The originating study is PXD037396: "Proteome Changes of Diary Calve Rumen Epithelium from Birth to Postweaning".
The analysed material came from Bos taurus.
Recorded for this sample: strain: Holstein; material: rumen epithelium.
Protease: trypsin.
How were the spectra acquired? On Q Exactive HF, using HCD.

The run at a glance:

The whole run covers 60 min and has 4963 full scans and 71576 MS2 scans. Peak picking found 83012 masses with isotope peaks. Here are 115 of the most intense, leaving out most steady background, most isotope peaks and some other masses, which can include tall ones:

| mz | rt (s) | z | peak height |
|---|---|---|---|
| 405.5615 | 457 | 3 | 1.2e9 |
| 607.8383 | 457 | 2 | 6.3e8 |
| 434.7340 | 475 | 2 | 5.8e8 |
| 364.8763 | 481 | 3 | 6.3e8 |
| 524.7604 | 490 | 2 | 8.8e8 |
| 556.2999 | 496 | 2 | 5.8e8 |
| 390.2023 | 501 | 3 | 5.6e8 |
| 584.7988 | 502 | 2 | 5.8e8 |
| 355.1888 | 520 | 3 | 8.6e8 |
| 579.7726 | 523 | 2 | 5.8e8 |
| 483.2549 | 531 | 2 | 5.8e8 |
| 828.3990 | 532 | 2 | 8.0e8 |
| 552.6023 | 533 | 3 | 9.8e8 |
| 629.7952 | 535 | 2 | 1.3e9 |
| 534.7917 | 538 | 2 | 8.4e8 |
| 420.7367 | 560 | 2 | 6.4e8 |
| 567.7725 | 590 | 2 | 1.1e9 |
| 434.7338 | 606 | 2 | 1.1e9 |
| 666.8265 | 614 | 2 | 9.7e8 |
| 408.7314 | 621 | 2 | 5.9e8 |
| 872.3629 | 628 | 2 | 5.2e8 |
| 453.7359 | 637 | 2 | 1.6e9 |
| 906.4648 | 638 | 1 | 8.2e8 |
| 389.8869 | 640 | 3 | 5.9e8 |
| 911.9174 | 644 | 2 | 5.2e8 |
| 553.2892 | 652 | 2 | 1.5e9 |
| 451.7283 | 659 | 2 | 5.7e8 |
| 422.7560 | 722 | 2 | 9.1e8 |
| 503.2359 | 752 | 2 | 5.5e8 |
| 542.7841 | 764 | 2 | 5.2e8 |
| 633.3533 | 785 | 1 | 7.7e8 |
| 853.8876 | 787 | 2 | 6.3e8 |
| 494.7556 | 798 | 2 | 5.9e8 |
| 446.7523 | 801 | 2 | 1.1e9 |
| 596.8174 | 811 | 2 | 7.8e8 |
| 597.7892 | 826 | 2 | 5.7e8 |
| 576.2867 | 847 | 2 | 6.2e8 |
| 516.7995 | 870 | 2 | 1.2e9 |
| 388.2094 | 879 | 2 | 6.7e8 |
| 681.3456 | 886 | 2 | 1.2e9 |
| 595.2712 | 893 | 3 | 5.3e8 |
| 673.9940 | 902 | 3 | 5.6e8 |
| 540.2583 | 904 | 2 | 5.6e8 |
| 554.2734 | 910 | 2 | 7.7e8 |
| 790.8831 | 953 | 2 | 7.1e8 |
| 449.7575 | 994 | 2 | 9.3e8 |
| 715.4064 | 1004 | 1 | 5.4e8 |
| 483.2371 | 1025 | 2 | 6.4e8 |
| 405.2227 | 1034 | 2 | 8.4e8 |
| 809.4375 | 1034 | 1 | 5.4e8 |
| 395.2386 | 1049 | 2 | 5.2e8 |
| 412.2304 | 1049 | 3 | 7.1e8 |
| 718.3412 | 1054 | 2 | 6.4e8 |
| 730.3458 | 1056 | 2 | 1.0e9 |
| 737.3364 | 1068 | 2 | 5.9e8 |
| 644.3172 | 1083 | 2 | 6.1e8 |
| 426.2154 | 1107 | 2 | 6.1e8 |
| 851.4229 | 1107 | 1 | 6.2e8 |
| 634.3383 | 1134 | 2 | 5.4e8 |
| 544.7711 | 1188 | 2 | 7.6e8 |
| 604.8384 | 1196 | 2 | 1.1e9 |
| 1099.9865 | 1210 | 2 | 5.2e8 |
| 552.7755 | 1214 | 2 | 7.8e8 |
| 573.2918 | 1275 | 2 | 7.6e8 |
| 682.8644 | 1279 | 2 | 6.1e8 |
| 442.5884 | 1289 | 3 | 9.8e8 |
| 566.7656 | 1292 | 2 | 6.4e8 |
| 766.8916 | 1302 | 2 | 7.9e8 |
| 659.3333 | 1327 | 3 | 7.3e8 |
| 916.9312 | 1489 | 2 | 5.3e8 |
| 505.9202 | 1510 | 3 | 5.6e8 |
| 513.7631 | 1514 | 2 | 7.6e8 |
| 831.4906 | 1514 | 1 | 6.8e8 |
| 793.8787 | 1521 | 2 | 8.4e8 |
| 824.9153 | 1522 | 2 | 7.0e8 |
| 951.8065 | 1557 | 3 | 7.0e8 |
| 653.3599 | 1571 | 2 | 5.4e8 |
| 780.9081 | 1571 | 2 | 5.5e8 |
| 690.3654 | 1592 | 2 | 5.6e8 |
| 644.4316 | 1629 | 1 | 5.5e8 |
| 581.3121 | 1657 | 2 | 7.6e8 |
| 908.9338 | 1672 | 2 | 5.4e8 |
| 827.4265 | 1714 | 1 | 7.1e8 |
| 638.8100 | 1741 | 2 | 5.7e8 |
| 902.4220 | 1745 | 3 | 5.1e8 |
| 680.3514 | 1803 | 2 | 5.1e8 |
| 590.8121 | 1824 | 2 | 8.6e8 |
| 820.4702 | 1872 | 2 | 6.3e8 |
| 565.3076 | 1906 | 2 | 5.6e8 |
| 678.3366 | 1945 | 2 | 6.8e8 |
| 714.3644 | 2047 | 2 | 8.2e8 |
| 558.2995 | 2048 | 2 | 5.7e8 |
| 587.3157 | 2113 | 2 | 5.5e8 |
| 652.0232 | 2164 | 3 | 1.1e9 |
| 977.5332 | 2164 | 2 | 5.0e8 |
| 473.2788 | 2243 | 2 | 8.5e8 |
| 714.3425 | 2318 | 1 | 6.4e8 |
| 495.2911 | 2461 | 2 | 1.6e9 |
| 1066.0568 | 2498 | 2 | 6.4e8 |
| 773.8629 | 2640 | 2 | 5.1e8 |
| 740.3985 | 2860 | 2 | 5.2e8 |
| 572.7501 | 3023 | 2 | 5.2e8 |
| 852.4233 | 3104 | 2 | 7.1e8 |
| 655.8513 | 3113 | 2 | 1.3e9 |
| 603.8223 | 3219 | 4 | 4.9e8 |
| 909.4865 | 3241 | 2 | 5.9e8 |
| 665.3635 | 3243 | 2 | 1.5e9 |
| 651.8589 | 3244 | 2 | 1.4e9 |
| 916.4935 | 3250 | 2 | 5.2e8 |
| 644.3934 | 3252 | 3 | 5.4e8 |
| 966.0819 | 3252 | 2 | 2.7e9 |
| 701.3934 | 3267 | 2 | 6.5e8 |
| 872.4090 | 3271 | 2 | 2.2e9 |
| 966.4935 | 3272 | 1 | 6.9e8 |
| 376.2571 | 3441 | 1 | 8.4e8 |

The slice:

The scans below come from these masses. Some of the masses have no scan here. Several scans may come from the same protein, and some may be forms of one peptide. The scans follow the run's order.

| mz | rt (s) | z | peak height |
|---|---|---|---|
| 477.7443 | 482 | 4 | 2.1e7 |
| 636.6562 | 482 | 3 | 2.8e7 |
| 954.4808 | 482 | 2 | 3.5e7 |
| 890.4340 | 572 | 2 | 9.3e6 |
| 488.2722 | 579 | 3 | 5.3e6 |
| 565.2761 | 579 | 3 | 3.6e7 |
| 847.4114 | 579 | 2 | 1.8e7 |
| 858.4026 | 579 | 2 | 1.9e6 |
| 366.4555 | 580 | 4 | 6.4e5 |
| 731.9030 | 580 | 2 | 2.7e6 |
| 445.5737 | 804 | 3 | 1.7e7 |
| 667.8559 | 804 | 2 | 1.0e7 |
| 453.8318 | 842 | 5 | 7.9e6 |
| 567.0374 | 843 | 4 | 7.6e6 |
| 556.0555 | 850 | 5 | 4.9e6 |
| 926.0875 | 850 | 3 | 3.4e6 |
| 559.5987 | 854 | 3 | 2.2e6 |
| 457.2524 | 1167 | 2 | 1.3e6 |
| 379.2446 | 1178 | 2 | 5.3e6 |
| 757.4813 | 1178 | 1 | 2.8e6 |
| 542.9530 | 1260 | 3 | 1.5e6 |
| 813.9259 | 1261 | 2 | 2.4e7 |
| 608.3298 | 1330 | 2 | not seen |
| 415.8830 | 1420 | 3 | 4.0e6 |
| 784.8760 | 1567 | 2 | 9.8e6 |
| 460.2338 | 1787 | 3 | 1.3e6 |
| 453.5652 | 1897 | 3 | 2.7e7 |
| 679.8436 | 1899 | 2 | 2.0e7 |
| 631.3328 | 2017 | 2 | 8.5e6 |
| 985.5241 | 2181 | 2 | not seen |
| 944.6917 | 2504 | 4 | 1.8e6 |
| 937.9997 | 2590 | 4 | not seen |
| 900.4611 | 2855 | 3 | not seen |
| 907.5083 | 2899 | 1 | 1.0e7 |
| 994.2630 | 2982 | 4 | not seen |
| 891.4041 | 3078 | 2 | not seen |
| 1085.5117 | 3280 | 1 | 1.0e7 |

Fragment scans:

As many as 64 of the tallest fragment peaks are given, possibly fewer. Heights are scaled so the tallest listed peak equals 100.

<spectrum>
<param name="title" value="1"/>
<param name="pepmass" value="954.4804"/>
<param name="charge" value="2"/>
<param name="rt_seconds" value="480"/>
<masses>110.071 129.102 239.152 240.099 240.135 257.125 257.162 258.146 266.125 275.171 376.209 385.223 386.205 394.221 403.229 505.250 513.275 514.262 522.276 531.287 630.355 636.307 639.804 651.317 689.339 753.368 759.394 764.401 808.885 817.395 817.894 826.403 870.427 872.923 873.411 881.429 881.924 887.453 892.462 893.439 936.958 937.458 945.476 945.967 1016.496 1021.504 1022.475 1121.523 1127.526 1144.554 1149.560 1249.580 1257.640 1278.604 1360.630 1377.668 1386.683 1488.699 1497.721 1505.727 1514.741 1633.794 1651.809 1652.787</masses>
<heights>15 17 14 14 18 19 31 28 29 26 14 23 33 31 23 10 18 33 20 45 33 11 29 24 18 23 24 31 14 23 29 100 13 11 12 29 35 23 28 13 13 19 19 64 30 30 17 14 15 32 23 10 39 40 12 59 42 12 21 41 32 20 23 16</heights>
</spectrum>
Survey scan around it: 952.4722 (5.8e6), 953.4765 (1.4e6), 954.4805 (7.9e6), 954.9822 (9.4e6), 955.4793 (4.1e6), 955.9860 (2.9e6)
Candidate peptides:
1. KQHQELQEQEVQQQK (confidence 0.99)
Peak assignments: [(275.171, "y2+"), (403.229, "y3+"), (531.287, "y4+"), (630.355, "y5+"), (759.394, "y6+"), (887.453, "y7+"), (1016.496, "y8+"), (1144.554, "y9+"), (1257.640, "y10+"), (1386.683, "y11+"), (1514.741, "y12+"), (1651.809, "y13+"), (826.403, "y13++"), (257.162, "b2+"), (394.221, "b3+"), (522.276, "b4+"), (651.317, "b5+"), (764.401, "b6+"), (892.462, "b7+"), (1021.504, "b8+"), (1149.560, "b9+"), (1278.604, "b10+"), (639.804, "b10++"), (1377.668, "b11+"), (689.339, "b11++"), (1505.727, "b12+"), (753.368, "b12++"), (1633.794, "b13+"), (817.395, "b13++"), (881.429, "b14++"), (129.102, "y1-H2O+"), (258.146, "y2-NH3+"), (386.205, "y3-NH3+"), (513.275, "y4-H2O+"), (514.262, "y4-NH3+"), (870.427, "y7-NH3+"), (1127.526, "y9-NH3+"), (1497.721, "y12-NH3+"), (817.894, "y13-NH3++"), (881.924, "y14-NH3++"), (239.152, "b2-H2O+"), (240.135, "b2-NH3+"), (376.209, "b3-H2O+"), (505.250, "b4-NH3+"), (1488.699, "b12-NH3+"), (808.885, "b13-NH3++"), (945.476, "prec-H2O++"), (945.967, "prec-NH3++"), (257.125, "int(QQ)"), (266.125, "int(QH)"), (110.071, "imm(H)")]

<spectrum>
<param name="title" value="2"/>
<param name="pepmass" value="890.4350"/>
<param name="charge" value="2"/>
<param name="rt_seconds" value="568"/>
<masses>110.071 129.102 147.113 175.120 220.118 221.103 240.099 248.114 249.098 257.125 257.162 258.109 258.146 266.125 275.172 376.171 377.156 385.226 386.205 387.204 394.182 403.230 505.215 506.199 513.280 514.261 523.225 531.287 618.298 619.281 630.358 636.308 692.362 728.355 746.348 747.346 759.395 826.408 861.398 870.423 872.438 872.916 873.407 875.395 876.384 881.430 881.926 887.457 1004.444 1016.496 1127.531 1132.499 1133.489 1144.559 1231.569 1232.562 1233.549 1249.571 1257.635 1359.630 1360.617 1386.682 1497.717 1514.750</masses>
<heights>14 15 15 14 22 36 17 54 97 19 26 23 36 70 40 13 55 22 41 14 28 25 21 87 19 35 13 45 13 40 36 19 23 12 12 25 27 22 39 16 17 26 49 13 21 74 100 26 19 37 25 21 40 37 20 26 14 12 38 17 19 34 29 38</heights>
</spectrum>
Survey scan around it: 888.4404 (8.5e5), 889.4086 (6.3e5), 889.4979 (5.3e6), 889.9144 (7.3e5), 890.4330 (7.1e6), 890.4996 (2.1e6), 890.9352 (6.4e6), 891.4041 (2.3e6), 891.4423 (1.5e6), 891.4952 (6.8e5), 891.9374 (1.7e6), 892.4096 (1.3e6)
Compared with scan 1, the neutral mass is about 128.09 Da lighter. The peaks in common include scan 1's y6+, y7+, y8+, y9+, y10+, y11+, y12+ and y13++. Moved by the same mass: that scan's b3+ to 266.125 (b2+ here), b4+ to 394.182 (b3+ here), b5+ to 523.225 (b4+ here), b6+ to 636.308 (b5+ here), b11+ to 1249.571 (b10+ here).
Candidate peptides:
1. QHQELQEQEVQQQK (confidence 0.99)
Peak assignments: [(147.113, "y1+"), (275.172, "y2+"), (403.230, "y3+"), (531.287, "y4+"), (630.358, "y5+"), (759.395, "y6+"), (887.457, "y7+"), (1016.496, "y8+"), (1144.559, "y9+"), (1257.635, "y10+"), (1386.682, "y11+"), (1514.750, "y12+"), (826.408, "y13++"), (266.125, "b2+"), (394.182, "b3+"), (523.225, "b4+"), (636.308, "b5+"), (1249.571, "b10+"), (129.102, "y1-H2O+"), (257.162, "y2-H2O+"), (258.146, "y2-NH3+"), (386.205, "y3-NH3+"), (513.280, "y4-H2O+"), (514.261, "y4-NH3+"), (870.423, "y7-NH3+"), (1127.531, "y9-NH3+"), (1497.717, "y12-NH3+"), (248.114, "b2-H2O+"), (249.098, "b2-NH3+"), (376.171, "b3-H2O+"), (377.156, "b3-NH3+"), (505.215, "b4-H2O+"), (506.199, "b4-NH3+"), (618.298, "b5-H2O+"), (619.281, "b5-NH3+"), (746.348, "b6-H2O+"), (747.346, "b6-NH3+"), (875.395, "b7-H2O+"), (876.384, "b7-NH3+"), (1004.444, "b8-NH3+"), (1132.499, "b9-H2O+"), (1133.489, "b9-NH3+"), (1231.569, "b10-H2O+"), (1232.562, "b10-NH3+"), (1359.630, "b11-H2O+"), (1360.617, "b11-NH3+"), (881.430, "prec-H2O++"), (881.926, "prec-NH3++"), (240.099, "int(QE-H2O)"), (257.125, "int(QQ)"), (258.109, "int(QE)"), (110.071, "imm(H)")]

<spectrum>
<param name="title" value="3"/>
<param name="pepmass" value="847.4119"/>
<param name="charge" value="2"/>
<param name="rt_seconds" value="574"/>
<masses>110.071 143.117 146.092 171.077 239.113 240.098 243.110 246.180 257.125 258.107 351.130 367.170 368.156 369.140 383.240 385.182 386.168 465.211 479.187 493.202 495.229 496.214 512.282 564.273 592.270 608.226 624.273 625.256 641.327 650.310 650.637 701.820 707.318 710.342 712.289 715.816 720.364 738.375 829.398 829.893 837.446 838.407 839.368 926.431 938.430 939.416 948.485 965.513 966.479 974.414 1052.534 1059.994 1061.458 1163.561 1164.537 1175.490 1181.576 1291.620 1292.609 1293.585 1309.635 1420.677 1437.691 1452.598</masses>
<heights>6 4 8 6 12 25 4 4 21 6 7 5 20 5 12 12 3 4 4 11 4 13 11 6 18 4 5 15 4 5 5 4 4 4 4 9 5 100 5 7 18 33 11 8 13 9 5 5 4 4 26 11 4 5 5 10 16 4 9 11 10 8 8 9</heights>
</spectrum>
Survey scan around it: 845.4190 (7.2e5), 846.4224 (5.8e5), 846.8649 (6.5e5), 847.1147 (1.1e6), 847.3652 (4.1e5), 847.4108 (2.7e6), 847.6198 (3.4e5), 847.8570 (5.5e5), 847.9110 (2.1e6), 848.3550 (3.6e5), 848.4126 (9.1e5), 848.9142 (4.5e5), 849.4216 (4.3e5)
Candidate peptides:
1. QQQQESQVPEEHVK (confidence 0.99)
Peak assignments: [(246.180, "y2+"), (383.240, "y3+"), (512.282, "y4+"), (641.327, "y5+"), (738.375, "y6+"), (837.446, "y7+"), (965.513, "y8+"), (1052.534, "y9+"), (1181.576, "y10+"), (1309.635, "y11+"), (1437.691, "y12+"), (257.125, "b2+"), (385.182, "b3+"), (720.364, "y6-H2O+"), (948.485, "y8-NH3+"), (1163.561, "y10-H2O+"), (1291.620, "y11-H2O+"), (1292.609, "y11-NH3+"), (1420.677, "y12-NH3+"), (710.342, "y12-H2O++"), (239.113, "b2-H2O+"), (240.098, "b2-NH3+"), (367.170, "b3-H2O+"), (368.156, "b3-NH3+"), (495.229, "b4-H2O+"), (496.214, "b4-NH3+"), (624.273, "b5-H2O+"), (625.256, "b5-NH3+"), (712.289, "b6-NH3+"), (839.368, "b7-H2O+"), (938.430, "b8-H2O+"), (939.416, "b8-NH3+"), (1164.537, "b10-H2O+"), (715.816, "b12-H2O++"), (838.407, "prec-H2O++"), (258.107, "int(QE)"), (386.168, "int(QQE)"), (493.202, "int(PEEH)"), (592.270, "int(PEEHV)"), (110.071, "imm(H)")]

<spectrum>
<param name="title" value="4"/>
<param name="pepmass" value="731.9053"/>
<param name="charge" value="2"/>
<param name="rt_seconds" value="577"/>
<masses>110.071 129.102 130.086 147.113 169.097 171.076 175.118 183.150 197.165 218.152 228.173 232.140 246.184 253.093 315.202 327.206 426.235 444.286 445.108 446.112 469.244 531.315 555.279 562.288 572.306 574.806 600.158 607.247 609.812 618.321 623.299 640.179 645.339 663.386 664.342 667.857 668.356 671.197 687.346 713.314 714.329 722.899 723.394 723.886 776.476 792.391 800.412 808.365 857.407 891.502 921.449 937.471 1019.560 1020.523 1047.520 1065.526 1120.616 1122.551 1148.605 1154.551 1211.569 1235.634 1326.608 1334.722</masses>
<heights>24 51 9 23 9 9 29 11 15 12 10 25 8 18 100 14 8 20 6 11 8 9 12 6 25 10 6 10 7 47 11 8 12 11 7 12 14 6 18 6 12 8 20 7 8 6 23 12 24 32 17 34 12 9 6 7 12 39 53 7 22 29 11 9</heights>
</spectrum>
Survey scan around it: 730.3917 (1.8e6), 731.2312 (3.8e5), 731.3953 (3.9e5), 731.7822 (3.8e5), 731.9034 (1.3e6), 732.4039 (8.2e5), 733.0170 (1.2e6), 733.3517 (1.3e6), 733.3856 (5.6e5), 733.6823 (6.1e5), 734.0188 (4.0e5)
Candidate peptides:
1. KVLGQHLDQEPAK (confidence 0.99)
Peak assignments: [(147.113, "y1+"), (218.152, "y2+"), (315.202, "y3+"), (572.306, "y5+"), (800.412, "y7+"), (937.471, "y8+"), (469.244, "y8++"), (1065.526, "y9+"), (1122.551, "y10+"), (1235.634, "y11+"), (618.321, "y11++"), (1334.722, "y12+"), (667.857, "y12++"), (228.173, "b2+"), (663.386, "b6+"), (776.476, "b7+"), (891.502, "b8+"), (1019.560, "b9+"), (1148.605, "b10+"), (574.806, "b10++"), (129.102, "y1-H2O+"), (130.086, "y1-NH3+"), (426.235, "y4-H2O+"), (555.279, "y5-NH3+"), (1047.520, "y9-H2O+"), (609.812, "y11-NH3++"), (1120.616, "a10+"), (722.899, "prec-H2O++"), (723.394, "prec-NH3++"), (169.097, "int(PA)"), (110.071, "imm(H)"), (668.356, "y12++ isotope")]

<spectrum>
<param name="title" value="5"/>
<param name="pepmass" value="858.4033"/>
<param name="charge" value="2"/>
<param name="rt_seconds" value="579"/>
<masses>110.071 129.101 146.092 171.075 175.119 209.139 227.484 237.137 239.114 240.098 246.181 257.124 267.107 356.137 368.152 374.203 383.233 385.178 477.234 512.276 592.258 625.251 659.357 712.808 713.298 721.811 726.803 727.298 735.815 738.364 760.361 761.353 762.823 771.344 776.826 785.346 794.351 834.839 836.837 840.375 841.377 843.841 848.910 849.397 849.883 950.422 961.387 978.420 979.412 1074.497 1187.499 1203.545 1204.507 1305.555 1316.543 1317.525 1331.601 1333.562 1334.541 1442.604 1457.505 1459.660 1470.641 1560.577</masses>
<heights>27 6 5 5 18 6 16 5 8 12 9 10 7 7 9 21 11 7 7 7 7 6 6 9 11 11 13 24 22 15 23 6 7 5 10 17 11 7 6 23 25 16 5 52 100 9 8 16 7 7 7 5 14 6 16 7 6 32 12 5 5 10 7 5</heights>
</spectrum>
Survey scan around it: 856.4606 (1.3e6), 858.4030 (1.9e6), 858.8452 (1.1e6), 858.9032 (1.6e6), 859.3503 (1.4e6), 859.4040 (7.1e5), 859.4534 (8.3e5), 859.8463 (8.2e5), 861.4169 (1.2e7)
Compared with scan 3, this peptide measures about 21.98 Da heavier. The peaks in common include scan 3's b2+, b3+, y2+, y3+, y4+ and y6+. Moved by the same mass: that scan's y10+ to 1203.545, y11+ to 1331.601, y12+ to 1459.660.
Candidate peptides:
1. QQQQESQVPEEHVK, carrying a sodium ion in place of a proton (+21.982 Da) at an undetermined site (confidence 0.90)
Peak assignments: [(246.181, "y2+"), (383.233, "y3+"), (512.276, "y4+"), (738.364, "y6+"), (1203.545, "y10+"), (1331.601, "y11+"), (1459.660, "y12+"), (794.351, "y13++"), (257.124, "b2+"), (385.178, "b3+"), (978.420, "b8+"), (1204.507, "b10+"), (1333.562, "b11+"), (1470.641, "b12+"), (735.815, "b12++"), (785.346, "b13++"), (129.101, "y1-H2O+"), (721.811, "y12-NH3++"), (239.114, "b2-H2O+"), (240.098, "b2-NH3+"), (368.152, "b3-NH3+"), (961.387, "b8-NH3+"), (1187.499, "b10-NH3+"), (1316.543, "b11-NH3+"), (726.803, "b12-H2O++"), (727.298, "b12-NH3++"), (776.826, "b13-NH3++"), (950.422, "a8+"), (1305.555, "a11+"), (1442.604, "a12+"), (849.397, "prec-H2O++"), (849.883, "prec-NH3++"), (267.107, "int(EH)"), (110.071, "imm(H)")]

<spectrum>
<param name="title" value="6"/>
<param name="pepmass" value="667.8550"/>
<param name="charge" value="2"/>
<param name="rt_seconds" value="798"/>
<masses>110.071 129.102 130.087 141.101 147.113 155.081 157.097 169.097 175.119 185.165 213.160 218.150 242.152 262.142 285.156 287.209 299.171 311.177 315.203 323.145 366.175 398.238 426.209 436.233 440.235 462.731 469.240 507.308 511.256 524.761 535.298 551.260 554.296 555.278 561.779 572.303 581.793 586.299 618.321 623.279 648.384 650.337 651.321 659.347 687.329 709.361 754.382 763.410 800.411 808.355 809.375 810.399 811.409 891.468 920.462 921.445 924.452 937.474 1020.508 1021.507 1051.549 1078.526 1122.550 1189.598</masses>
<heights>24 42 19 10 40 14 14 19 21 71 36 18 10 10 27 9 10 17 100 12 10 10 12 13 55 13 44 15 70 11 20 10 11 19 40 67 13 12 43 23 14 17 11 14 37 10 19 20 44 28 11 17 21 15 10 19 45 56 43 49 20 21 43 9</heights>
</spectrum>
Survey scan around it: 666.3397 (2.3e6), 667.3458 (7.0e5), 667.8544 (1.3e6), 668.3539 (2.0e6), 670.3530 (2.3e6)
Relative to scan 4, this peptide measures about 128.10 Da lighter. Shared peaks include scan 4's y2+, y3+, y5+, y7+, y8+, y8++, y10+ and y11++. Moved by the same mass: scan 4's b6+ to 535.298 (b5+ here), b7+ to 648.384 (b6+ here), b8+ to 763.410 (b7+ here), b9+ to 891.468 (b8+ here), b10+ to 1020.508 (b9+ here).
Candidate peptides:
1. VLGQHLDQEPAK (confidence 0.99)
Peak assignments: [(147.113, "y1+"), (218.150, "y2+"), (315.203, "y3+"), (572.303, "y5+"), (687.329, "y6+"), (800.411, "y7+"), (937.474, "y8+"), (469.240, "y8++"), (1122.550, "y10+"), (561.779, "y10++"), (618.321, "y11++"), (213.160, "b2+"), (398.238, "b4+"), (535.298, "b5+"), (648.384, "b6+"), (763.410, "b7+"), (891.468, "b8+"), (1020.508, "b9+"), (129.102, "y1-H2O+"), (130.087, "y1-NH3+"), (554.296, "y5-H2O+"), (555.278, "y5-NH3+"), (524.761, "y9-NH3++"), (185.165, "a2+"), (659.347, "prec-NH3++"), (141.101, "int(PA-CO)"), (169.097, "int(PA)"), (299.171, "int(LGQ)"), (323.145, "int(GQH)"), (366.175, "int(HLD)"), (436.233, "int(LGQH)"), (110.071, "imm(H)"), (1021.507, "b9+ isotope")]

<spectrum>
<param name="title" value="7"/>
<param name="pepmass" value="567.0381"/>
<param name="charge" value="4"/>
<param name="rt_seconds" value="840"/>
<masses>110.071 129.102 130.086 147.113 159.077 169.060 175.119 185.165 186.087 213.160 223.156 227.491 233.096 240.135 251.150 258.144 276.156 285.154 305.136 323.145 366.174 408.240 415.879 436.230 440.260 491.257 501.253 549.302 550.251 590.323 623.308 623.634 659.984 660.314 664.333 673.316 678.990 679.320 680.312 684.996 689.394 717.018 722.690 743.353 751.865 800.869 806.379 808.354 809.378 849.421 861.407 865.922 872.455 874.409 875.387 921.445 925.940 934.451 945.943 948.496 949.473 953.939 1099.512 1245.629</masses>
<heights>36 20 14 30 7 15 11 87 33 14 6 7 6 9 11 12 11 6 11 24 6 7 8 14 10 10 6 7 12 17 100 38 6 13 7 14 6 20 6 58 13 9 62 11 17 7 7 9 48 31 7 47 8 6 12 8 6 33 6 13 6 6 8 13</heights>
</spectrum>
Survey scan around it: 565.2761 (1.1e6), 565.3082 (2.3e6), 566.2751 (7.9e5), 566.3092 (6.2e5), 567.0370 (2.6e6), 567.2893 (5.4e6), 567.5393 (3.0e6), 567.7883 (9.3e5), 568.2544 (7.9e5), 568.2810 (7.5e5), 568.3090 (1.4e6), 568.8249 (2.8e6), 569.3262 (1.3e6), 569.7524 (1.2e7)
Relative to scan 6, this peptide measures about 930.43 Da heavier. Recurring here: scan 6's b2+ and y1+. Moved by the same mass, divided by the ion's charge: scan 6's y3+ to 1245.629 (y10+ here), y8++ to 934.451 (y15++ here).
Candidate peptides:
1. VLGQHLDQEPAKREEQMEK (confidence 0.99)
Peak assignments: [(147.113, "y1+"), (276.156, "y2+"), (1245.629, "y10+"), (415.879, "y10+++"), (751.865, "y12++"), (809.378, "y13++"), (865.922, "y14++"), (934.451, "y15++"), (684.996, "y17+++"), (722.690, "y18+++"), (213.160, "b2+"), (129.102, "y1-H2O+"), (130.086, "y1-NH3+"), (258.144, "y2-H2O+"), (679.320, "y11-NH3++"), (743.353, "y12-NH3++"), (800.869, "y13-NH3++"), (925.940, "y15-NH3++"), (185.165, "a2+"), (186.087, "int(GQ)"), (223.156, "int(HL-CO)"), (251.150, "int(HL)"), (323.145, "int(GQH)"), (366.174, "int(HLD)"), (436.230, "int(LGQH)"), (110.071, "imm(H)")]

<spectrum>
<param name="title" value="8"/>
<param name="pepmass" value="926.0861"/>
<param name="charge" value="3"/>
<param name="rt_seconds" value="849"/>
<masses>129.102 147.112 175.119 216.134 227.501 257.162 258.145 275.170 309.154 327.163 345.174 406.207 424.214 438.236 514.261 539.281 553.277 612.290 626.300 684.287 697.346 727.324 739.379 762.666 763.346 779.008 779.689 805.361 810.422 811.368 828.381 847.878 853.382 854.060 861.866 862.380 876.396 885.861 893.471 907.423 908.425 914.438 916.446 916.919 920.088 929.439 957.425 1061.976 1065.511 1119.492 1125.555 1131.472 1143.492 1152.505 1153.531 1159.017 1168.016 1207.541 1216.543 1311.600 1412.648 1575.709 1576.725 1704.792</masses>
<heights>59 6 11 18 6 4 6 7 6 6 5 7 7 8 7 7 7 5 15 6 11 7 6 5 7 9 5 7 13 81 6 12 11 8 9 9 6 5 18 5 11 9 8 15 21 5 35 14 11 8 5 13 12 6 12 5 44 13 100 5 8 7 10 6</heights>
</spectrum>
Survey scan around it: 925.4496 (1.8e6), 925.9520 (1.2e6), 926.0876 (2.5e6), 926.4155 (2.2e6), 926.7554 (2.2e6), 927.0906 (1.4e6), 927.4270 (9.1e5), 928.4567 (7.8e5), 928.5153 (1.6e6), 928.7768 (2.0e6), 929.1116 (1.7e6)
Candidate peptides:
1. ESKPPDSSKDECM(ox)VKWCAIGHQER (confidence 0.90)
Peak assignments: [(175.119, "y1+"), (626.300, "y5+"), (739.379, "y6+"), (810.422, "y7+"), (1576.725, "y13+"), (853.382, "y14++"), (1061.976, "y18++"), (1119.492, "y19++"), (1168.016, "y20++"), (1216.543, "y21++"), (811.368, "y21+++"), (854.060, "y22+++"), (345.174, "b3+"), (539.281, "b5+"), (828.381, "b8+"), (1159.017, "y20-H2O++"), (1207.541, "y21-H2O++"), (327.163, "b3-H2O+"), (424.214, "b4-H2O+"), (920.088, "prec-H2O+++"), (438.236, "int(KPPD)")]

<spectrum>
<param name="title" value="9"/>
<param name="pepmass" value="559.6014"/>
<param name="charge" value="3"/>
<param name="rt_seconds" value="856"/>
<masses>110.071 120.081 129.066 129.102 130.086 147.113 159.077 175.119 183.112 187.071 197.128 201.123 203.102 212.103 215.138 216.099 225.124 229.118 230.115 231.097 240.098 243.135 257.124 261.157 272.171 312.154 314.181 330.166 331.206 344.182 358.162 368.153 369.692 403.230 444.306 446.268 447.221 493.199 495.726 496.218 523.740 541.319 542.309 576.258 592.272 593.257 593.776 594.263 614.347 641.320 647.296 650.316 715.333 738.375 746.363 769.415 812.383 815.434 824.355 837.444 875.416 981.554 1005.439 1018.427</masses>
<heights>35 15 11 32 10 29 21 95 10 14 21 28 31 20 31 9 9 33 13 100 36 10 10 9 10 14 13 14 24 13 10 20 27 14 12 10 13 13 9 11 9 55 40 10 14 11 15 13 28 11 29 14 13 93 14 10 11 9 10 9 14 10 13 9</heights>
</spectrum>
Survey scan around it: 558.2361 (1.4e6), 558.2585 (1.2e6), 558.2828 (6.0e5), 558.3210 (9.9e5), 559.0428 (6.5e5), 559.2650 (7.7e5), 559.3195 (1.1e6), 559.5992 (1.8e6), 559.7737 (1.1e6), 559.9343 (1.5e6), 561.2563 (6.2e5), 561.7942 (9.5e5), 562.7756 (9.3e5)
Relative to scan 3, the neutral mass is about 17.03 Da lighter. Recurring here: that scan's y5+, y6+ and y7+. Moved by the same mass: that scan's b2+ to 240.098, b3+ to 368.153.
Candidate peptides:
1. (pyro)-QQQQESQVPEEHVK (confidence 0.99)
Peak assignments: [(147.113, "y1+"), (641.320, "y5+"), (738.375, "y6+"), (369.692, "y6++"), (837.444, "y7+"), (240.098, "b2+"), (368.153, "b3+"), (496.218, "b4+"), (129.102, "y1-H2O+"), (130.086, "y1-NH3+"), (212.103, "a2+"), (592.272, "int(PEEHV)"), (110.071, "imm(H)")]
Probable second peptide in the scan: ELEVAEGEGGK, 2+, precursor 559.27. Ions: b2+ 243.135, y3+ 261.157, y5+ 447.221, y6+ 576.258, y7+ 647.296, y8+ 746.363

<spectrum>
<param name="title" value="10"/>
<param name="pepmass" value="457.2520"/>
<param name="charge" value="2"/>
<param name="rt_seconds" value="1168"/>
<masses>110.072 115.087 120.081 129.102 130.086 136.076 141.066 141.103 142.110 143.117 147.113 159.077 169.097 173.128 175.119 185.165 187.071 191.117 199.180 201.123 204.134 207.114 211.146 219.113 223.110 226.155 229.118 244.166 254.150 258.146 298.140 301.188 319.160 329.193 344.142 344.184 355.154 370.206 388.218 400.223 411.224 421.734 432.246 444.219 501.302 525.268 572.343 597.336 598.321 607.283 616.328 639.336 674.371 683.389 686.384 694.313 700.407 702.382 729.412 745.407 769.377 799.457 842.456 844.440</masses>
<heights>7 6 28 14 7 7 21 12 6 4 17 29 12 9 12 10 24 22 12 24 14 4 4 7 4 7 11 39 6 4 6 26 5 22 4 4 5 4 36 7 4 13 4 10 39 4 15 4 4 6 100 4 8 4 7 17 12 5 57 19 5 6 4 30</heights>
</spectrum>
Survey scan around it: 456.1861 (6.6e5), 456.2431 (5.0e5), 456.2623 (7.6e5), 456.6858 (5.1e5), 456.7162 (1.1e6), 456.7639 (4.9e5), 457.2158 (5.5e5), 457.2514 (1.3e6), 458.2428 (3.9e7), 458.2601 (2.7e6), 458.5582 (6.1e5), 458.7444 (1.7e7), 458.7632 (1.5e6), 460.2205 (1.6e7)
Candidate peptides:
1. AVGQWPGAK (confidence 0.45)
2. ASREGKHK selected as M+1 (confidence 0.10)
More than one sequence is compatible with the scan.
Peak assignments (first sequence): [(147.113, "y1+"), (842.456, "y8+"), (421.734, "y8++"), (639.336, "b6+"), (129.102, "y1-H2O+"), (130.086, "y1-NH3+"), (201.123, "y2-NH3+"), (258.146, "y3-NH3+"), (143.117, "a2+")]

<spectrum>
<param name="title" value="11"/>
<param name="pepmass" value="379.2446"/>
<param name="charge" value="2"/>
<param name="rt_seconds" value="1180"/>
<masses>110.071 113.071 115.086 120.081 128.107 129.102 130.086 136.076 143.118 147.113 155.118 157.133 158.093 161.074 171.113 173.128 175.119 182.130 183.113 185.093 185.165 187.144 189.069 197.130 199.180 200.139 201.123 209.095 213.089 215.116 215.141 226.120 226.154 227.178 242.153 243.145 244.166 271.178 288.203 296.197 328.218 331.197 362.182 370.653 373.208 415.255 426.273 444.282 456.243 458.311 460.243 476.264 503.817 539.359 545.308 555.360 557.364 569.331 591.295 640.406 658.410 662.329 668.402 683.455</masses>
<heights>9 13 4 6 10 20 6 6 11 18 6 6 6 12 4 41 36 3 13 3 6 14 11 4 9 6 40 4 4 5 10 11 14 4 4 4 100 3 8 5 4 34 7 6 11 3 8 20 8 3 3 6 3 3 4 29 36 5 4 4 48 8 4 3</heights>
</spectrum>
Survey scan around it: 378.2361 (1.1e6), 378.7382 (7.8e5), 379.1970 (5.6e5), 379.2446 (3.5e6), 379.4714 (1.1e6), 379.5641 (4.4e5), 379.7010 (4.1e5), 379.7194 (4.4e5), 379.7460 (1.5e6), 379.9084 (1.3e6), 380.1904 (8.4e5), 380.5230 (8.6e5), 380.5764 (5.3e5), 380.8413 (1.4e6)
Candidate peptides:
1. VTILSPK (confidence 0.99)
Peak assignments: [(147.113, "y1+"), (244.166, "y2+"), (331.197, "y3+"), (444.282, "y4+"), (557.364, "y5+"), (658.410, "y6+"), (201.123, "b2+"), (129.102, "y1-H2O+"), (130.086, "y1-NH3+"), (226.154, "y2-H2O+"), (426.273, "y4-H2O+"), (539.359, "y5-H2O+"), (640.406, "y6-H2O+"), (183.113, "b2-H2O+"), (296.197, "b3-H2O+"), (173.128, "a2+"), (185.093, "int(SP)"), (415.255, "int(TILS)")]

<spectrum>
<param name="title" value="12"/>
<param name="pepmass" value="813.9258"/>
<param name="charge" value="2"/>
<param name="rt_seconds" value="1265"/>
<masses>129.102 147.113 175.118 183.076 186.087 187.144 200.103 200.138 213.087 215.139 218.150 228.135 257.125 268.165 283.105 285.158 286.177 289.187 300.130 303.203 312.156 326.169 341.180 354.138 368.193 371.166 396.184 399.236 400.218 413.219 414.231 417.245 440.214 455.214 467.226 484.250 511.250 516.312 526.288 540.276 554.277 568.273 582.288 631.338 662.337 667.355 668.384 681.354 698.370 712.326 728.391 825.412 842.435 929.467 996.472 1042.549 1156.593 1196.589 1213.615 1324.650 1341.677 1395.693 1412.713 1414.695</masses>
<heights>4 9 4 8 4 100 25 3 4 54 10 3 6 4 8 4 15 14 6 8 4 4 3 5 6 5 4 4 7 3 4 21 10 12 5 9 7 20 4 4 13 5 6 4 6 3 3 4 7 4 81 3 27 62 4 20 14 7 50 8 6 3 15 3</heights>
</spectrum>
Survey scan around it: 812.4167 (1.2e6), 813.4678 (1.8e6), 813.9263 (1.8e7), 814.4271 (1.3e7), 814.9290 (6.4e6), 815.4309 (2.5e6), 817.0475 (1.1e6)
Candidate peptides:
1. TIAQGNLSNPDVQAAK (confidence 0.99)
Peak assignments: [(147.113, "y1+"), (218.150, "y2+"), (289.187, "y3+"), (417.245, "y4+"), (516.312, "y5+"), (631.338, "y6+"), (728.391, "y7+"), (842.435, "y8+"), (929.467, "y9+"), (1042.549, "y10+"), (1156.593, "y11+"), (1213.615, "y12+"), (1341.677, "y13+"), (1412.713, "y14+"), (215.139, "b2+"), (286.177, "b3+"), (414.231, "b4+"), (129.102, "y1-H2O+"), (200.138, "y2-H2O+"), (399.236, "y4-H2O+"), (400.218, "y4-NH3+"), (825.412, "y8-NH3+"), (1196.589, "y12-NH3+"), (1324.650, "y13-NH3+"), (662.337, "y13-H2O++"), (1395.693, "y14-NH3+"), (268.165, "b3-H2O+"), (568.273, "b6-NH3+"), (681.354, "b7-NH3+"), (187.144, "a2+"), (186.087, "int(QG)"), (200.103, "int(AQ)"), (213.087, "int(PD)"), (228.135, "int(NL)"), (257.125, "int(AQG)"), (285.158, "int(GNL)"), (300.130, "int(QGN)"), (312.156, "int(PDV)"), (371.166, "int(AQGN)"), (440.214, "int(PDVQ)"), (511.250, "int(PDVQA)"), (582.288, "int(PDVQAA)")]

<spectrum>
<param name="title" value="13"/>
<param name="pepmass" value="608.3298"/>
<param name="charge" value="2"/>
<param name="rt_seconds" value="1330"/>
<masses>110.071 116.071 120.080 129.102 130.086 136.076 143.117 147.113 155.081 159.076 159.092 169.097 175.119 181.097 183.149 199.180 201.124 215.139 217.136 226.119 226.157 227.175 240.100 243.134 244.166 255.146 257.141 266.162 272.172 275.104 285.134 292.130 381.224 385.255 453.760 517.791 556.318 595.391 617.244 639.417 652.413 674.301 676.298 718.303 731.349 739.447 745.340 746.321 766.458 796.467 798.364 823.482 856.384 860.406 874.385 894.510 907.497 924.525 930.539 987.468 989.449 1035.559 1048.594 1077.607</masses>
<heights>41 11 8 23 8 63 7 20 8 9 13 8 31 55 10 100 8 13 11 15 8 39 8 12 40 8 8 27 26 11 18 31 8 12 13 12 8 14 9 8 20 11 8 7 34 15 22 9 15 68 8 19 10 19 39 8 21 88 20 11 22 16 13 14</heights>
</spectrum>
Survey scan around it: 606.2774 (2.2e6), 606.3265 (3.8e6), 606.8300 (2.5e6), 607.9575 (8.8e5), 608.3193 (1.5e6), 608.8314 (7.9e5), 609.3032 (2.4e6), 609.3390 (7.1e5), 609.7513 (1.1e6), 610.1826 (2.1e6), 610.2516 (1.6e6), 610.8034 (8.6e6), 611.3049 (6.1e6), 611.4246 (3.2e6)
Candidate peptides:
1. YQQGSGPILPR (confidence 0.99)
Peak assignments: [(175.119, "y1+"), (272.172, "y2+"), (385.255, "y3+"), (595.391, "y5+"), (652.413, "y6+"), (739.447, "y7+"), (796.467, "y8+"), (924.525, "y9+"), (292.130, "b2+"), (255.146, "y2-NH3+"), (907.497, "y9-NH3+"), (453.760, "y9-H2O++"), (1035.559, "y10-NH3+"), (517.791, "y10-H2O++"), (275.104, "b2-NH3+"), (136.076, "imm(Y)")]

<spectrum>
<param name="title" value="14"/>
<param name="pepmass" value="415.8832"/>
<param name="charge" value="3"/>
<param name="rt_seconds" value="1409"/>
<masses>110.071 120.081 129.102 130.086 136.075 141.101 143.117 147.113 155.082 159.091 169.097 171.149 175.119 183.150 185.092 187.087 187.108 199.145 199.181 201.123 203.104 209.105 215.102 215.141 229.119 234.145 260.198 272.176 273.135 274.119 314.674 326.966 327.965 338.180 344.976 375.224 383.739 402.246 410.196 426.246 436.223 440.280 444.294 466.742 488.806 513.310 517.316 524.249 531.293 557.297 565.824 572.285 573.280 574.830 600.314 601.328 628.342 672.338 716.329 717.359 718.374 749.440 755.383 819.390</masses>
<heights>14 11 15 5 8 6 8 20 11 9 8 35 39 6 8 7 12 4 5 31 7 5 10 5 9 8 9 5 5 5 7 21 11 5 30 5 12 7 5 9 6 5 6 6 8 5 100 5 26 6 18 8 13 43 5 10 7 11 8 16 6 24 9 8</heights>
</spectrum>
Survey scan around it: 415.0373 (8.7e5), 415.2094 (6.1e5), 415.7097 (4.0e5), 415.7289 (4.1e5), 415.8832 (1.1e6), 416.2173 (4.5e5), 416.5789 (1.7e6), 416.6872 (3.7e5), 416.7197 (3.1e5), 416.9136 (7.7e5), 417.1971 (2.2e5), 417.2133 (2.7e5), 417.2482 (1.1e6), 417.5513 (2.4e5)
Candidate peptides:
1. VVDLM(ox)VHMASK (confidence 0.99)
Peak assignments: [(147.113, "y1+"), (234.145, "y2+"), (436.223, "y4+"), (573.280, "y5+"), (672.338, "y6+"), (819.390, "y7+"), (410.196, "y7++"), (466.742, "y8++"), (524.249, "y9++"), (199.145, "b2+"), (129.102, "y1-H2O+"), (130.086, "y1-NH3+"), (755.383, "y7-CH4SO+"), (171.149, "a2+"), (110.071, "imm(H)")]

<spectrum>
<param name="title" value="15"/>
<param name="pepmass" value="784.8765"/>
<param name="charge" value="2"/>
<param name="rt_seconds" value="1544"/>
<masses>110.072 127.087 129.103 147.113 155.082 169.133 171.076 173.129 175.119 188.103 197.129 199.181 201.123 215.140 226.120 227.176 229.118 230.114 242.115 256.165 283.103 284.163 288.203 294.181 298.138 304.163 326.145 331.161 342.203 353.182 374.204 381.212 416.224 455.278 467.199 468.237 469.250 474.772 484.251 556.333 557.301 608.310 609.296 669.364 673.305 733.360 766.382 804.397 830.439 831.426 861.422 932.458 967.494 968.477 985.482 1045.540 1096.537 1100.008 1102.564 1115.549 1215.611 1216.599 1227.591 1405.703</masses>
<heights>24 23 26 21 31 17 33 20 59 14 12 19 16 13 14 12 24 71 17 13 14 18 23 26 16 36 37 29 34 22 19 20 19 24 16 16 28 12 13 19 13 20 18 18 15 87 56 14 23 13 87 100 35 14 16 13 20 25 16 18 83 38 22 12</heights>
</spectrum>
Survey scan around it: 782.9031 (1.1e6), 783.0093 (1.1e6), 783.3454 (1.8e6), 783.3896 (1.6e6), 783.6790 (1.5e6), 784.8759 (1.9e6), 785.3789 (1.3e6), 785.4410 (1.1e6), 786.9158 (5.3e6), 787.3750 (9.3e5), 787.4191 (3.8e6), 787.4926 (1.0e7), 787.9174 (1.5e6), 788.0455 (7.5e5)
Candidate peptides:
1. SGPVMEHALLNDER selected as M+1 (confidence 0.99)
Peak assignments: [(175.119, "y1+"), (304.163, "y2+"), (830.439, "y7+"), (967.494, "y8+"), (484.251, "y8++"), (1096.537, "y9+"), (1227.591, "y10+"), (242.115, "b3+"), (1405.703, "y12-H2O+"), (110.072, "imm(H)")]

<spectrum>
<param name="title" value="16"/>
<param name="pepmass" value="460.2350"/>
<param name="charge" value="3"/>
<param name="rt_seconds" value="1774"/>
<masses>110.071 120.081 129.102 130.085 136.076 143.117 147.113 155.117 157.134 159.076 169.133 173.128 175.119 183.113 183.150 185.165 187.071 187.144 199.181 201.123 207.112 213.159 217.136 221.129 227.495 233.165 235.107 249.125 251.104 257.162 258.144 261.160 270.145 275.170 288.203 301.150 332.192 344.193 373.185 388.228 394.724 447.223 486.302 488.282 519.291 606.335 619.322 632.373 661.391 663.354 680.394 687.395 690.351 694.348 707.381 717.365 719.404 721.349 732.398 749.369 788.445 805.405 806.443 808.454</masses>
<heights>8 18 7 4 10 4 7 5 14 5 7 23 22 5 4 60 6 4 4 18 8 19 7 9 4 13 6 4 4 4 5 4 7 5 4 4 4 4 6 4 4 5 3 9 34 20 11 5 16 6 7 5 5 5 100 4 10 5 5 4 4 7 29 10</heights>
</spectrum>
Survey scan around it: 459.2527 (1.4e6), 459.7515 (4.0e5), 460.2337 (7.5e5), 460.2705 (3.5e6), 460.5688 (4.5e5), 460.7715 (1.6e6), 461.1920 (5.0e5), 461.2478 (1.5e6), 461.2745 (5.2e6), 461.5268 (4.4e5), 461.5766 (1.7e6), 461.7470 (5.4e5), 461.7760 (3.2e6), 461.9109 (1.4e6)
Candidate peptides:
1. ALLDFEDKN(deam)GQK (confidence 0.70)
Peak assignments: [(147.113, "y1+"), (275.170, "y2+"), (332.192, "y3+"), (447.223, "y4+"), (690.351, "y6+"), (129.102, "y1-H2O+"), (130.085, "y1-NH3+"), (257.162, "y2-H2O+"), (258.144, "y2-NH3+"), (157.134, "a2+"), (120.081, "imm(F)")]

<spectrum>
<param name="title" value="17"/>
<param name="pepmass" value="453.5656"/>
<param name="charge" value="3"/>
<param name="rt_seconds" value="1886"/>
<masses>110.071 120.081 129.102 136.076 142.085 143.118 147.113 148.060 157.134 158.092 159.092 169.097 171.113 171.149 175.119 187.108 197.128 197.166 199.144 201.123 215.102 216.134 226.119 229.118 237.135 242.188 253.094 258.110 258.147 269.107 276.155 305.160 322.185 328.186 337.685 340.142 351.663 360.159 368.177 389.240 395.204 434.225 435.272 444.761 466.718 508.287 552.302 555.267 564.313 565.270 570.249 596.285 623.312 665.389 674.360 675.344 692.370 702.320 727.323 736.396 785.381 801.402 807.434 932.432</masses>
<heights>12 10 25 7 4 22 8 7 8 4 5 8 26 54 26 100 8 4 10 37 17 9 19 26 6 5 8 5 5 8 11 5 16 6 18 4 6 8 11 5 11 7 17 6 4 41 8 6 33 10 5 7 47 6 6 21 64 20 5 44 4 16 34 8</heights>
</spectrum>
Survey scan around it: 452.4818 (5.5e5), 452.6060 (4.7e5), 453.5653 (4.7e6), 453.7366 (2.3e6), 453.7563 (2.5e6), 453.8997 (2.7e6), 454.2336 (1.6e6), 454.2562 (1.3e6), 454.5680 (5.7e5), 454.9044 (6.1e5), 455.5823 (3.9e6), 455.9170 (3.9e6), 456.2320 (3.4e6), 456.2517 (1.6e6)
Compared with scan 14, the neutral mass is about 113.05 Da heavier. The peaks in common include that scan's b2+. Shifted by that mass, divided by the ion's charge: scan 14's y7+ to 932.432 (y8+ here), y7++ to 466.718 (y8++ here).
Candidate peptides:
1. VVDLMVHMASKE (confidence 0.99)
Peak assignments: [(148.060, "y1+"), (276.155, "y2+"), (434.225, "y4+"), (565.270, "y5+"), (702.320, "y6+"), (351.663, "y6++"), (801.402, "y7+"), (932.432, "y8+"), (466.718, "y8++"), (199.144, "b2+"), (258.147, "y2-H2O+"), (171.149, "a2+"), (110.071, "imm(H)")]
Probable second peptide in the scan: VAIDLGYR, 2+, precursor 453.76. Ions: b2+ 171.113, y1+ 175.119, y3+ 395.204, y4+ 508.287, y5+ 623.312, y6+ 736.396, y7+ 807.434

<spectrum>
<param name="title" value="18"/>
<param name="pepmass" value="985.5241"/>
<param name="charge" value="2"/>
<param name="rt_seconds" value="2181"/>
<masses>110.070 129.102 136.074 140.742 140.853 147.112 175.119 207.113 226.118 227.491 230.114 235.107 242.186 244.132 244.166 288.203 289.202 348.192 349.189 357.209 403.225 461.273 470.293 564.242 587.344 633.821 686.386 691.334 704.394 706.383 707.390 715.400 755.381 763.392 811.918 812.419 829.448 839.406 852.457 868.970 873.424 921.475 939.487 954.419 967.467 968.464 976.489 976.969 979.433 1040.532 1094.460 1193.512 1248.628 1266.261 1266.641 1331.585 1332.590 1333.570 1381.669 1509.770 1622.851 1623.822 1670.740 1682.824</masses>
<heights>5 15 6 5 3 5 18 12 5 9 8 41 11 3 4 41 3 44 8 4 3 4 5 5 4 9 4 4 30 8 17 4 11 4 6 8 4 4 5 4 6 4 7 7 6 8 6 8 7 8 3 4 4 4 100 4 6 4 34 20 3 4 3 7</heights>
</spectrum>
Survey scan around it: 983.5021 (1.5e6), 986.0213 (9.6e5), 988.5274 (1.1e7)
Candidate peptides:
1. SFLLKDPETSHQLADLR (confidence 0.99)
Peak assignments: [(175.119, "y1+"), (288.203, "y2+"), (403.225, "y3+"), (587.344, "y5+"), (715.400, "y6+"), (852.457, "y7+"), (939.487, "y8+"), (1040.532, "y9+"), (1266.641, "y11+"), (633.821, "y11++"), (1381.669, "y12+"), (691.334, "y12++"), (1509.770, "y13+"), (755.381, "y13++"), (1622.851, "y14+"), (811.918, "y14++"), (235.107, "b2+"), (348.192, "b3+"), (461.273, "b4+"), (704.394, "b6+"), (1682.824, "b15+"), (921.475, "y8-H2O+"), (1248.628, "y11-H2O+"), (686.386, "b6-H2O+"), (207.113, "a2+"), (242.186, "int(LK)"), (357.209, "int(LKD)"), (470.293, "int(LLKD)"), (110.070, "imm(H)"), (812.419, "y14++ isotope")]

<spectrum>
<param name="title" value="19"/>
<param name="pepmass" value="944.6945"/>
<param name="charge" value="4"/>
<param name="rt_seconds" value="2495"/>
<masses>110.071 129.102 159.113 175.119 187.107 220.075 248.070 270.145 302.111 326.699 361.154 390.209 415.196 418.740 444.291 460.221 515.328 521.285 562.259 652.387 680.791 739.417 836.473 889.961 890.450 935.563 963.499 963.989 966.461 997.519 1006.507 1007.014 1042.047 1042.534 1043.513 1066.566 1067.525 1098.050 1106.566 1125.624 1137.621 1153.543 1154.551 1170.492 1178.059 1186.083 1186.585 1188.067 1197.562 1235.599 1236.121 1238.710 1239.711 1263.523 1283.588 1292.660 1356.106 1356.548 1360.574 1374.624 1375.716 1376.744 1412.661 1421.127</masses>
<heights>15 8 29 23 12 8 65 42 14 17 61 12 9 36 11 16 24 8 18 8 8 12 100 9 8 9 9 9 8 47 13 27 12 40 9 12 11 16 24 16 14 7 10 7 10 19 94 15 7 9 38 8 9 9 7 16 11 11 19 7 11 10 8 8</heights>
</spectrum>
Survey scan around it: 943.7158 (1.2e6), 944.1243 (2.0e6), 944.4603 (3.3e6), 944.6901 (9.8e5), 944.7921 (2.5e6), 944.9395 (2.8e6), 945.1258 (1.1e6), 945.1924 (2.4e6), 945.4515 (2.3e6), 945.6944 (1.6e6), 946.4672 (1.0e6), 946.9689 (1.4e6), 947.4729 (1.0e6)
Candidate peptides:
1. NYELLCGDNTRKSVDDYQECYLAM(ox)VPSHAVVAR (confidence 0.60)
Peak assignments: [(175.119, "y1+"), (444.291, "y4+"), (515.328, "y5+"), (652.387, "y6+"), (326.699, "y6++"), (739.417, "y7+"), (836.473, "y8+"), (418.740, "y8++"), (1421.127, "b24++"), (110.071, "imm(H)")]

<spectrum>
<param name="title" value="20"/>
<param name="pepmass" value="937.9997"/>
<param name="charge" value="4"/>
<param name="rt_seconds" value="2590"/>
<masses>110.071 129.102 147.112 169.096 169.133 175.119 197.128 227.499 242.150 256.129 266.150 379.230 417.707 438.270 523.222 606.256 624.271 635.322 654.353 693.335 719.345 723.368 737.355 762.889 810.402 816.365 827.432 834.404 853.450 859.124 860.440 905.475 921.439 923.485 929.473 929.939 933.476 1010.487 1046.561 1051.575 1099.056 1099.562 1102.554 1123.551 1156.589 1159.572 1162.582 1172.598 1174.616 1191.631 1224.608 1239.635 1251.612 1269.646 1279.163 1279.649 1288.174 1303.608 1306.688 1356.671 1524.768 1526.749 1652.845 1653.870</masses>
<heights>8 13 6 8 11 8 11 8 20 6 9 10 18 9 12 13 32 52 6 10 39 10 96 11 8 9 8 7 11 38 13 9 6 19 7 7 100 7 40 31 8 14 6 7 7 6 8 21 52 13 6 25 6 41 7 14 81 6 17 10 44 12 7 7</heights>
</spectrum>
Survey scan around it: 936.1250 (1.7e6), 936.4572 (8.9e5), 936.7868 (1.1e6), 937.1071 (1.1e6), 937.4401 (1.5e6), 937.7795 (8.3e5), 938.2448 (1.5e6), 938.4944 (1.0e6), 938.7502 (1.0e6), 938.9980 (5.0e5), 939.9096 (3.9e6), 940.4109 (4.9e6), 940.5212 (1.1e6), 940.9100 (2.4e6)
Candidate peptides:
1. (ac)-SQQHTLPVIQPPALSQESLKPASPPTNTQQEQVK (confidence 0.90)
Peak assignments: [(147.112, "y1+"), (860.440, "y7+"), (1172.598, "y10+"), (1269.646, "y11+"), (635.322, "y11++"), (1356.671, "y12+"), (1524.768, "y14+"), (762.889, "y14++"), (1652.845, "y15+"), (1099.056, "y20++"), (1239.635, "y23++"), (1288.174, "y24++"), (859.124, "y24+++"), (523.222, "b4+"), (624.271, "b5+"), (737.355, "b6+"), (834.404, "b7+"), (417.707, "b7++"), (933.476, "b8+"), (1046.561, "b9+"), (1174.616, "b10+"), (827.432, "b23+++"), (129.102, "y1-H2O+"), (1251.612, "y11-H2O+"), (1279.163, "y24-H2O++"), (1279.649, "y24-NH3++"), (606.256, "b5-H2O+"), (719.345, "b6-H2O+"), (1156.589, "b10-H2O+"), (905.475, "a8+"), (169.096, "int(PA)"), (169.133, "int(PV-CO)"), (197.128, "int(PV)"), (242.150, "int(IQ)"), (256.129, "int(PAS)"), (266.150, "int(PPA)"), (379.230, "int(PPAL)"), (438.270, "int(PVIQ)"), (110.071, "imm(H)"), (1099.562, "y20++ isotope")]

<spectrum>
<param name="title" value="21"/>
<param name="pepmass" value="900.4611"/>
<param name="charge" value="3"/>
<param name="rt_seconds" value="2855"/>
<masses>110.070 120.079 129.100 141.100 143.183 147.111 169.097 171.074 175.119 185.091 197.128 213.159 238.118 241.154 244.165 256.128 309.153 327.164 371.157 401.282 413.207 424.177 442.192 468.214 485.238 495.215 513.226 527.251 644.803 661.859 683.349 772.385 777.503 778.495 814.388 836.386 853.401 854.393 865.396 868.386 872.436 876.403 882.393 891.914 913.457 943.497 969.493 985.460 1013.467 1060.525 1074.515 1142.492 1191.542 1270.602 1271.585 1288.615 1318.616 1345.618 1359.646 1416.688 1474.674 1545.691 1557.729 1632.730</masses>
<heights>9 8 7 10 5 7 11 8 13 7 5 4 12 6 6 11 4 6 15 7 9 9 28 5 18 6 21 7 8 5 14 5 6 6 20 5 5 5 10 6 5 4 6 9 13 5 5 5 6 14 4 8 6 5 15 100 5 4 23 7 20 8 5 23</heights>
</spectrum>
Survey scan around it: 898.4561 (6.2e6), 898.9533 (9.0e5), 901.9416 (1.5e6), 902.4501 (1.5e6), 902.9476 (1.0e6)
Candidate peptides:
1. GGAKRVIISAP(ox)SADAPMFVMGVNHEK selected as M+1 (confidence 0.98)
Peak assignments: [(147.111, "y1+"), (413.207, "y3+"), (527.251, "y4+"), (683.349, "y6+"), (814.388, "y7+"), (913.457, "y8+"), (1060.525, "y9+"), (1191.542, "y10+"), (1288.615, "y11+"), (644.803, "y11++"), (1359.646, "y12+"), (1474.674, "y13+"), (1545.691, "y14+"), (1632.730, "y15+"), (129.100, "y1-H2O+"), (1270.602, "y11-H2O+"), (1271.585, "y11-NH3+"), (777.503, "b8-H2O+"), (778.495, "b8-NH3+"), (661.859, "b14-NH3++"), (141.100, "int(AP-CO)"), (169.097, "int(AP)"), (185.091, "int(AP(ox))"), (213.159, "int(VI)"), (110.070, "imm(H)"), (120.079, "imm(F)")]

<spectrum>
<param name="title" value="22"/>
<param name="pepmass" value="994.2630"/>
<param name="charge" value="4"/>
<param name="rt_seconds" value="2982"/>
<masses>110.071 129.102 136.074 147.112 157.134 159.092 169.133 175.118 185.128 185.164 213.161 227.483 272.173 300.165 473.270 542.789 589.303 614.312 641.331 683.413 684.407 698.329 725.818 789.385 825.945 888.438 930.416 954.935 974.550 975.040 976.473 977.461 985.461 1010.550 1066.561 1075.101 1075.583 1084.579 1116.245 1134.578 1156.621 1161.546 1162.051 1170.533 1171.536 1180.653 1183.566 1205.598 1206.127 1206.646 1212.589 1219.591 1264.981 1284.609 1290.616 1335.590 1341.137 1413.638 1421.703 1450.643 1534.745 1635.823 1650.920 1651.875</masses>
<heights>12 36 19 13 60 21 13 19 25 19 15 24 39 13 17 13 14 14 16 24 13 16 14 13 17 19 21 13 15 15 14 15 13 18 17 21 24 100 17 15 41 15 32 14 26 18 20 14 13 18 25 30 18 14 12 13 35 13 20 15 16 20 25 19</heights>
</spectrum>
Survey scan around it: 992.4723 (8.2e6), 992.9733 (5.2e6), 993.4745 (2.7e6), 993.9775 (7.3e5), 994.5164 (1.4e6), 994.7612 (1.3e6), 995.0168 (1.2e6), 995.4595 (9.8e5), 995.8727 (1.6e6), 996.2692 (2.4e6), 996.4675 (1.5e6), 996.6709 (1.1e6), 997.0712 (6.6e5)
Candidate peptides:
1. AISNNEADAVTLDGGLVYEAGLKPNNLKPVVAEFHGTK, carrying a sodium ion in place of a proton (+21.982 Da) at an undetermined site (confidence 0.40)
Peak assignments: [(147.112, "y1+"), (589.303, "y5+"), (789.385, "y7+"), (1084.579, "y10+"), (542.789, "y10++"), (1650.920, "y15+"), (825.945, "y15++"), (975.040, "y18++"), (1075.101, "y20++"), (1156.621, "y21++"), (185.128, "b2+"), (1450.643, "b15+"), (129.102, "y1-H2O+"), (1066.561, "y10-H2O+"), (157.134, "a2+"), (110.071, "imm(H)"), (136.074, "imm(Y)")]

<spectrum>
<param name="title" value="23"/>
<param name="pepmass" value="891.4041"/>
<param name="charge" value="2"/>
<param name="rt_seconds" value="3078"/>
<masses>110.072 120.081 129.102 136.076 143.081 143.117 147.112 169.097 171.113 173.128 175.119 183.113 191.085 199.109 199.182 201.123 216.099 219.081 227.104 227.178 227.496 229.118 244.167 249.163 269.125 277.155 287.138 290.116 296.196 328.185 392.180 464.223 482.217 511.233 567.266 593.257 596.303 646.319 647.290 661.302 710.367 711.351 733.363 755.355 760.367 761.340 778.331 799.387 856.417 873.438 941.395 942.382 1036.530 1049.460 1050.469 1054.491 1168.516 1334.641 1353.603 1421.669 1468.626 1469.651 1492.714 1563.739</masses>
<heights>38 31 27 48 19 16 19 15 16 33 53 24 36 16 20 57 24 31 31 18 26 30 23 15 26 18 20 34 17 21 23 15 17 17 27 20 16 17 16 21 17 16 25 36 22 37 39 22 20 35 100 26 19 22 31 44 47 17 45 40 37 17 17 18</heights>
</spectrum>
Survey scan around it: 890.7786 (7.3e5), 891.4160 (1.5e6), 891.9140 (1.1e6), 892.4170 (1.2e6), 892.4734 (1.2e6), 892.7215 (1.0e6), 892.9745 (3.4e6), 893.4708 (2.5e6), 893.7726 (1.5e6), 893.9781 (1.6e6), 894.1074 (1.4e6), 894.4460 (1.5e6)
Candidate peptides:
1. SMAASGNLGHTPFIDEL with a sodium ion in place of a proton (+21.982 Da); the site is not settled (confidence 0.90)
Peak assignments: [(511.233, "y4+"), (755.355, "y6+"), (856.417, "y7+"), (1050.469, "y9+"), (1334.641, "y12+"), (1421.669, "y13+"), (711.351, "y13++"), (1492.714, "y14+"), (1563.739, "y15+"), (219.081, "b2+"), (290.116, "b3+"), (761.340, "b15++"), (191.085, "a2+"), (216.099, "int(ASG)"), (110.072, "imm(H)"), (120.081, "imm(F)")]

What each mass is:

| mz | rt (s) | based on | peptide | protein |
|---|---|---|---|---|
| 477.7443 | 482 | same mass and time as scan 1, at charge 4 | KQHQELQEQEVQQQK | IVL |
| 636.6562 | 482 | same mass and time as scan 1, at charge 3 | KQHQELQEQEVQQQK | IVL |
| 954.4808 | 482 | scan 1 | KQHQELQEQEVQQQK | IVL |
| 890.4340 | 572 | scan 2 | QHQELQEQEVQQQK | IVL |
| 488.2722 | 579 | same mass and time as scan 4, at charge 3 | KVLGQHLDQEPAK | IVL |
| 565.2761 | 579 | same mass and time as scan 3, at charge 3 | QQQQESQVPEEHVK | IVL |
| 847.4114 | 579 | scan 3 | QQQQESQVPEEHVK | IVL |
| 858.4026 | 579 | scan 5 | QQQQESQVPEEHVK plus a sodium ion in place of a proton (+21.982 Da), site not determined | IVL |
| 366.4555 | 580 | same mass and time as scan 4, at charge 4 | KVLGQHLDQEPAK | IVL |
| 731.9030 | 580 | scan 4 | KVLGQHLDQEPAK | IVL |
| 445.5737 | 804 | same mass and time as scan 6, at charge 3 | VLGQHLDQEPAK | IVL |
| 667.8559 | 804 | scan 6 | VLGQHLDQEPAK | IVL |
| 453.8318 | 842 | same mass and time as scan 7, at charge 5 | VLGQHLDQEPAKREEQMEK | IVL |
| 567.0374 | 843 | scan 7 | VLGQHLDQEPAKREEQMEK | IVL |
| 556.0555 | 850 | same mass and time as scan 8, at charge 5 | ESKPPDSSKDECM(ox)VKWCAIGHQER | TF |
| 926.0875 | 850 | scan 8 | ESKPPDSSKDECM(ox)VKWCAIGHQER | TF |
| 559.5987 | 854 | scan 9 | (pyro)-QQQQESQVPEEHVK | IVL |
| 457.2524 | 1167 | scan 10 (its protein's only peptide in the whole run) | AVGQWPGAK (only a guess) | GHDC, if the peptide is right (rests on one peptide) |
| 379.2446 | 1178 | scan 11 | VTILSPK | KLK10 |
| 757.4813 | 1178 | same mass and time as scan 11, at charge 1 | VTILSPK | KLK10 |
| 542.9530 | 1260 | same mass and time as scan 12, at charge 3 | TIAQGNLSNPDVQAAK | UQCRC2 |
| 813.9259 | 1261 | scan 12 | TIAQGNLSNPDVQAAK | UQCRC2 |
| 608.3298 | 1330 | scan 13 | YQQGSGPILPR | KLK10 |
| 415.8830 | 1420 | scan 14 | VVDLM(ox)VHMASK | GAPDH |
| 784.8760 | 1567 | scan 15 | SGPVMEHALLNDER selected as M+1 | LLGL2 |
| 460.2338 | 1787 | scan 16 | ALLDFEDKN(deam)GQK (uncertain) | MVP, if the peptide is right |
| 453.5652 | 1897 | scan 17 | VVDLMVHMASKE | GAPDH |
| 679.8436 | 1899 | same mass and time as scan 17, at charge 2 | VVDLMVHMASKE | GAPDH |
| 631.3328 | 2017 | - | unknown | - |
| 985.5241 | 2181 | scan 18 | SFLLKDPETSHQLADLR | SHMT2 |
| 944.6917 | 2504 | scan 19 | NYELLCGDNTRKSVDDYQECYLAM(ox)VPSHAVVAR (uncertain) | TF, if the peptide is right |
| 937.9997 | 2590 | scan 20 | (ac)-SQQHTLPVIQPPALSQESLKPASPPTNTQQEQVK | IVL |
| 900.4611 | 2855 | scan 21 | GGAKRVIISAP(ox)SADAPMFVMGVNHEK selected as M+1 | GAPDH |
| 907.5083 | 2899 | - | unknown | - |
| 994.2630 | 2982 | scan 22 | AISNNEADAVTLDGGLVYEAGLKPNNLKPVVAEFHGTK plus a sodium ion in place of a proton (+21.982 Da), site not determined (only a guess) | TF, if the peptide is right |
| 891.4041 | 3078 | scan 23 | SMAASGNLGHTPFIDEL plus a sodium ion in place of a proton (+21.982 Da), site not determined | UQCRC2 |
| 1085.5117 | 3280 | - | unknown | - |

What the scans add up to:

- Scans 1, 2, 3, 4, 5, 6, 7, 9 and 20: 7 peptides of IVL protein (IVL, A6QNU2). These scans cover residues 2-35, 230-243, 300-314 and 350-369 of its 422 residues.
- Scans 11 and 13: 2 peptides of Kallikrein related peptidase 10 (KLK10, F6PXZ2). These scans cover residues 132-142 and 204-210 of its 287 residues.
- Scans 12 and 23: 2 peptides of Cytochrome b-c1 complex subunit 2, mitochondrial (UQCRC2, P23004). These scans cover residues 360-375 and 437-453 of its 453 residues.
- Scans 14, 17 and 21: 3 peptides of Glyceraldehyde-3-phosphate dehydrogenase (GAPDH, P10096). These scans cover residues 112-137 and 322-333 of its 333 residues.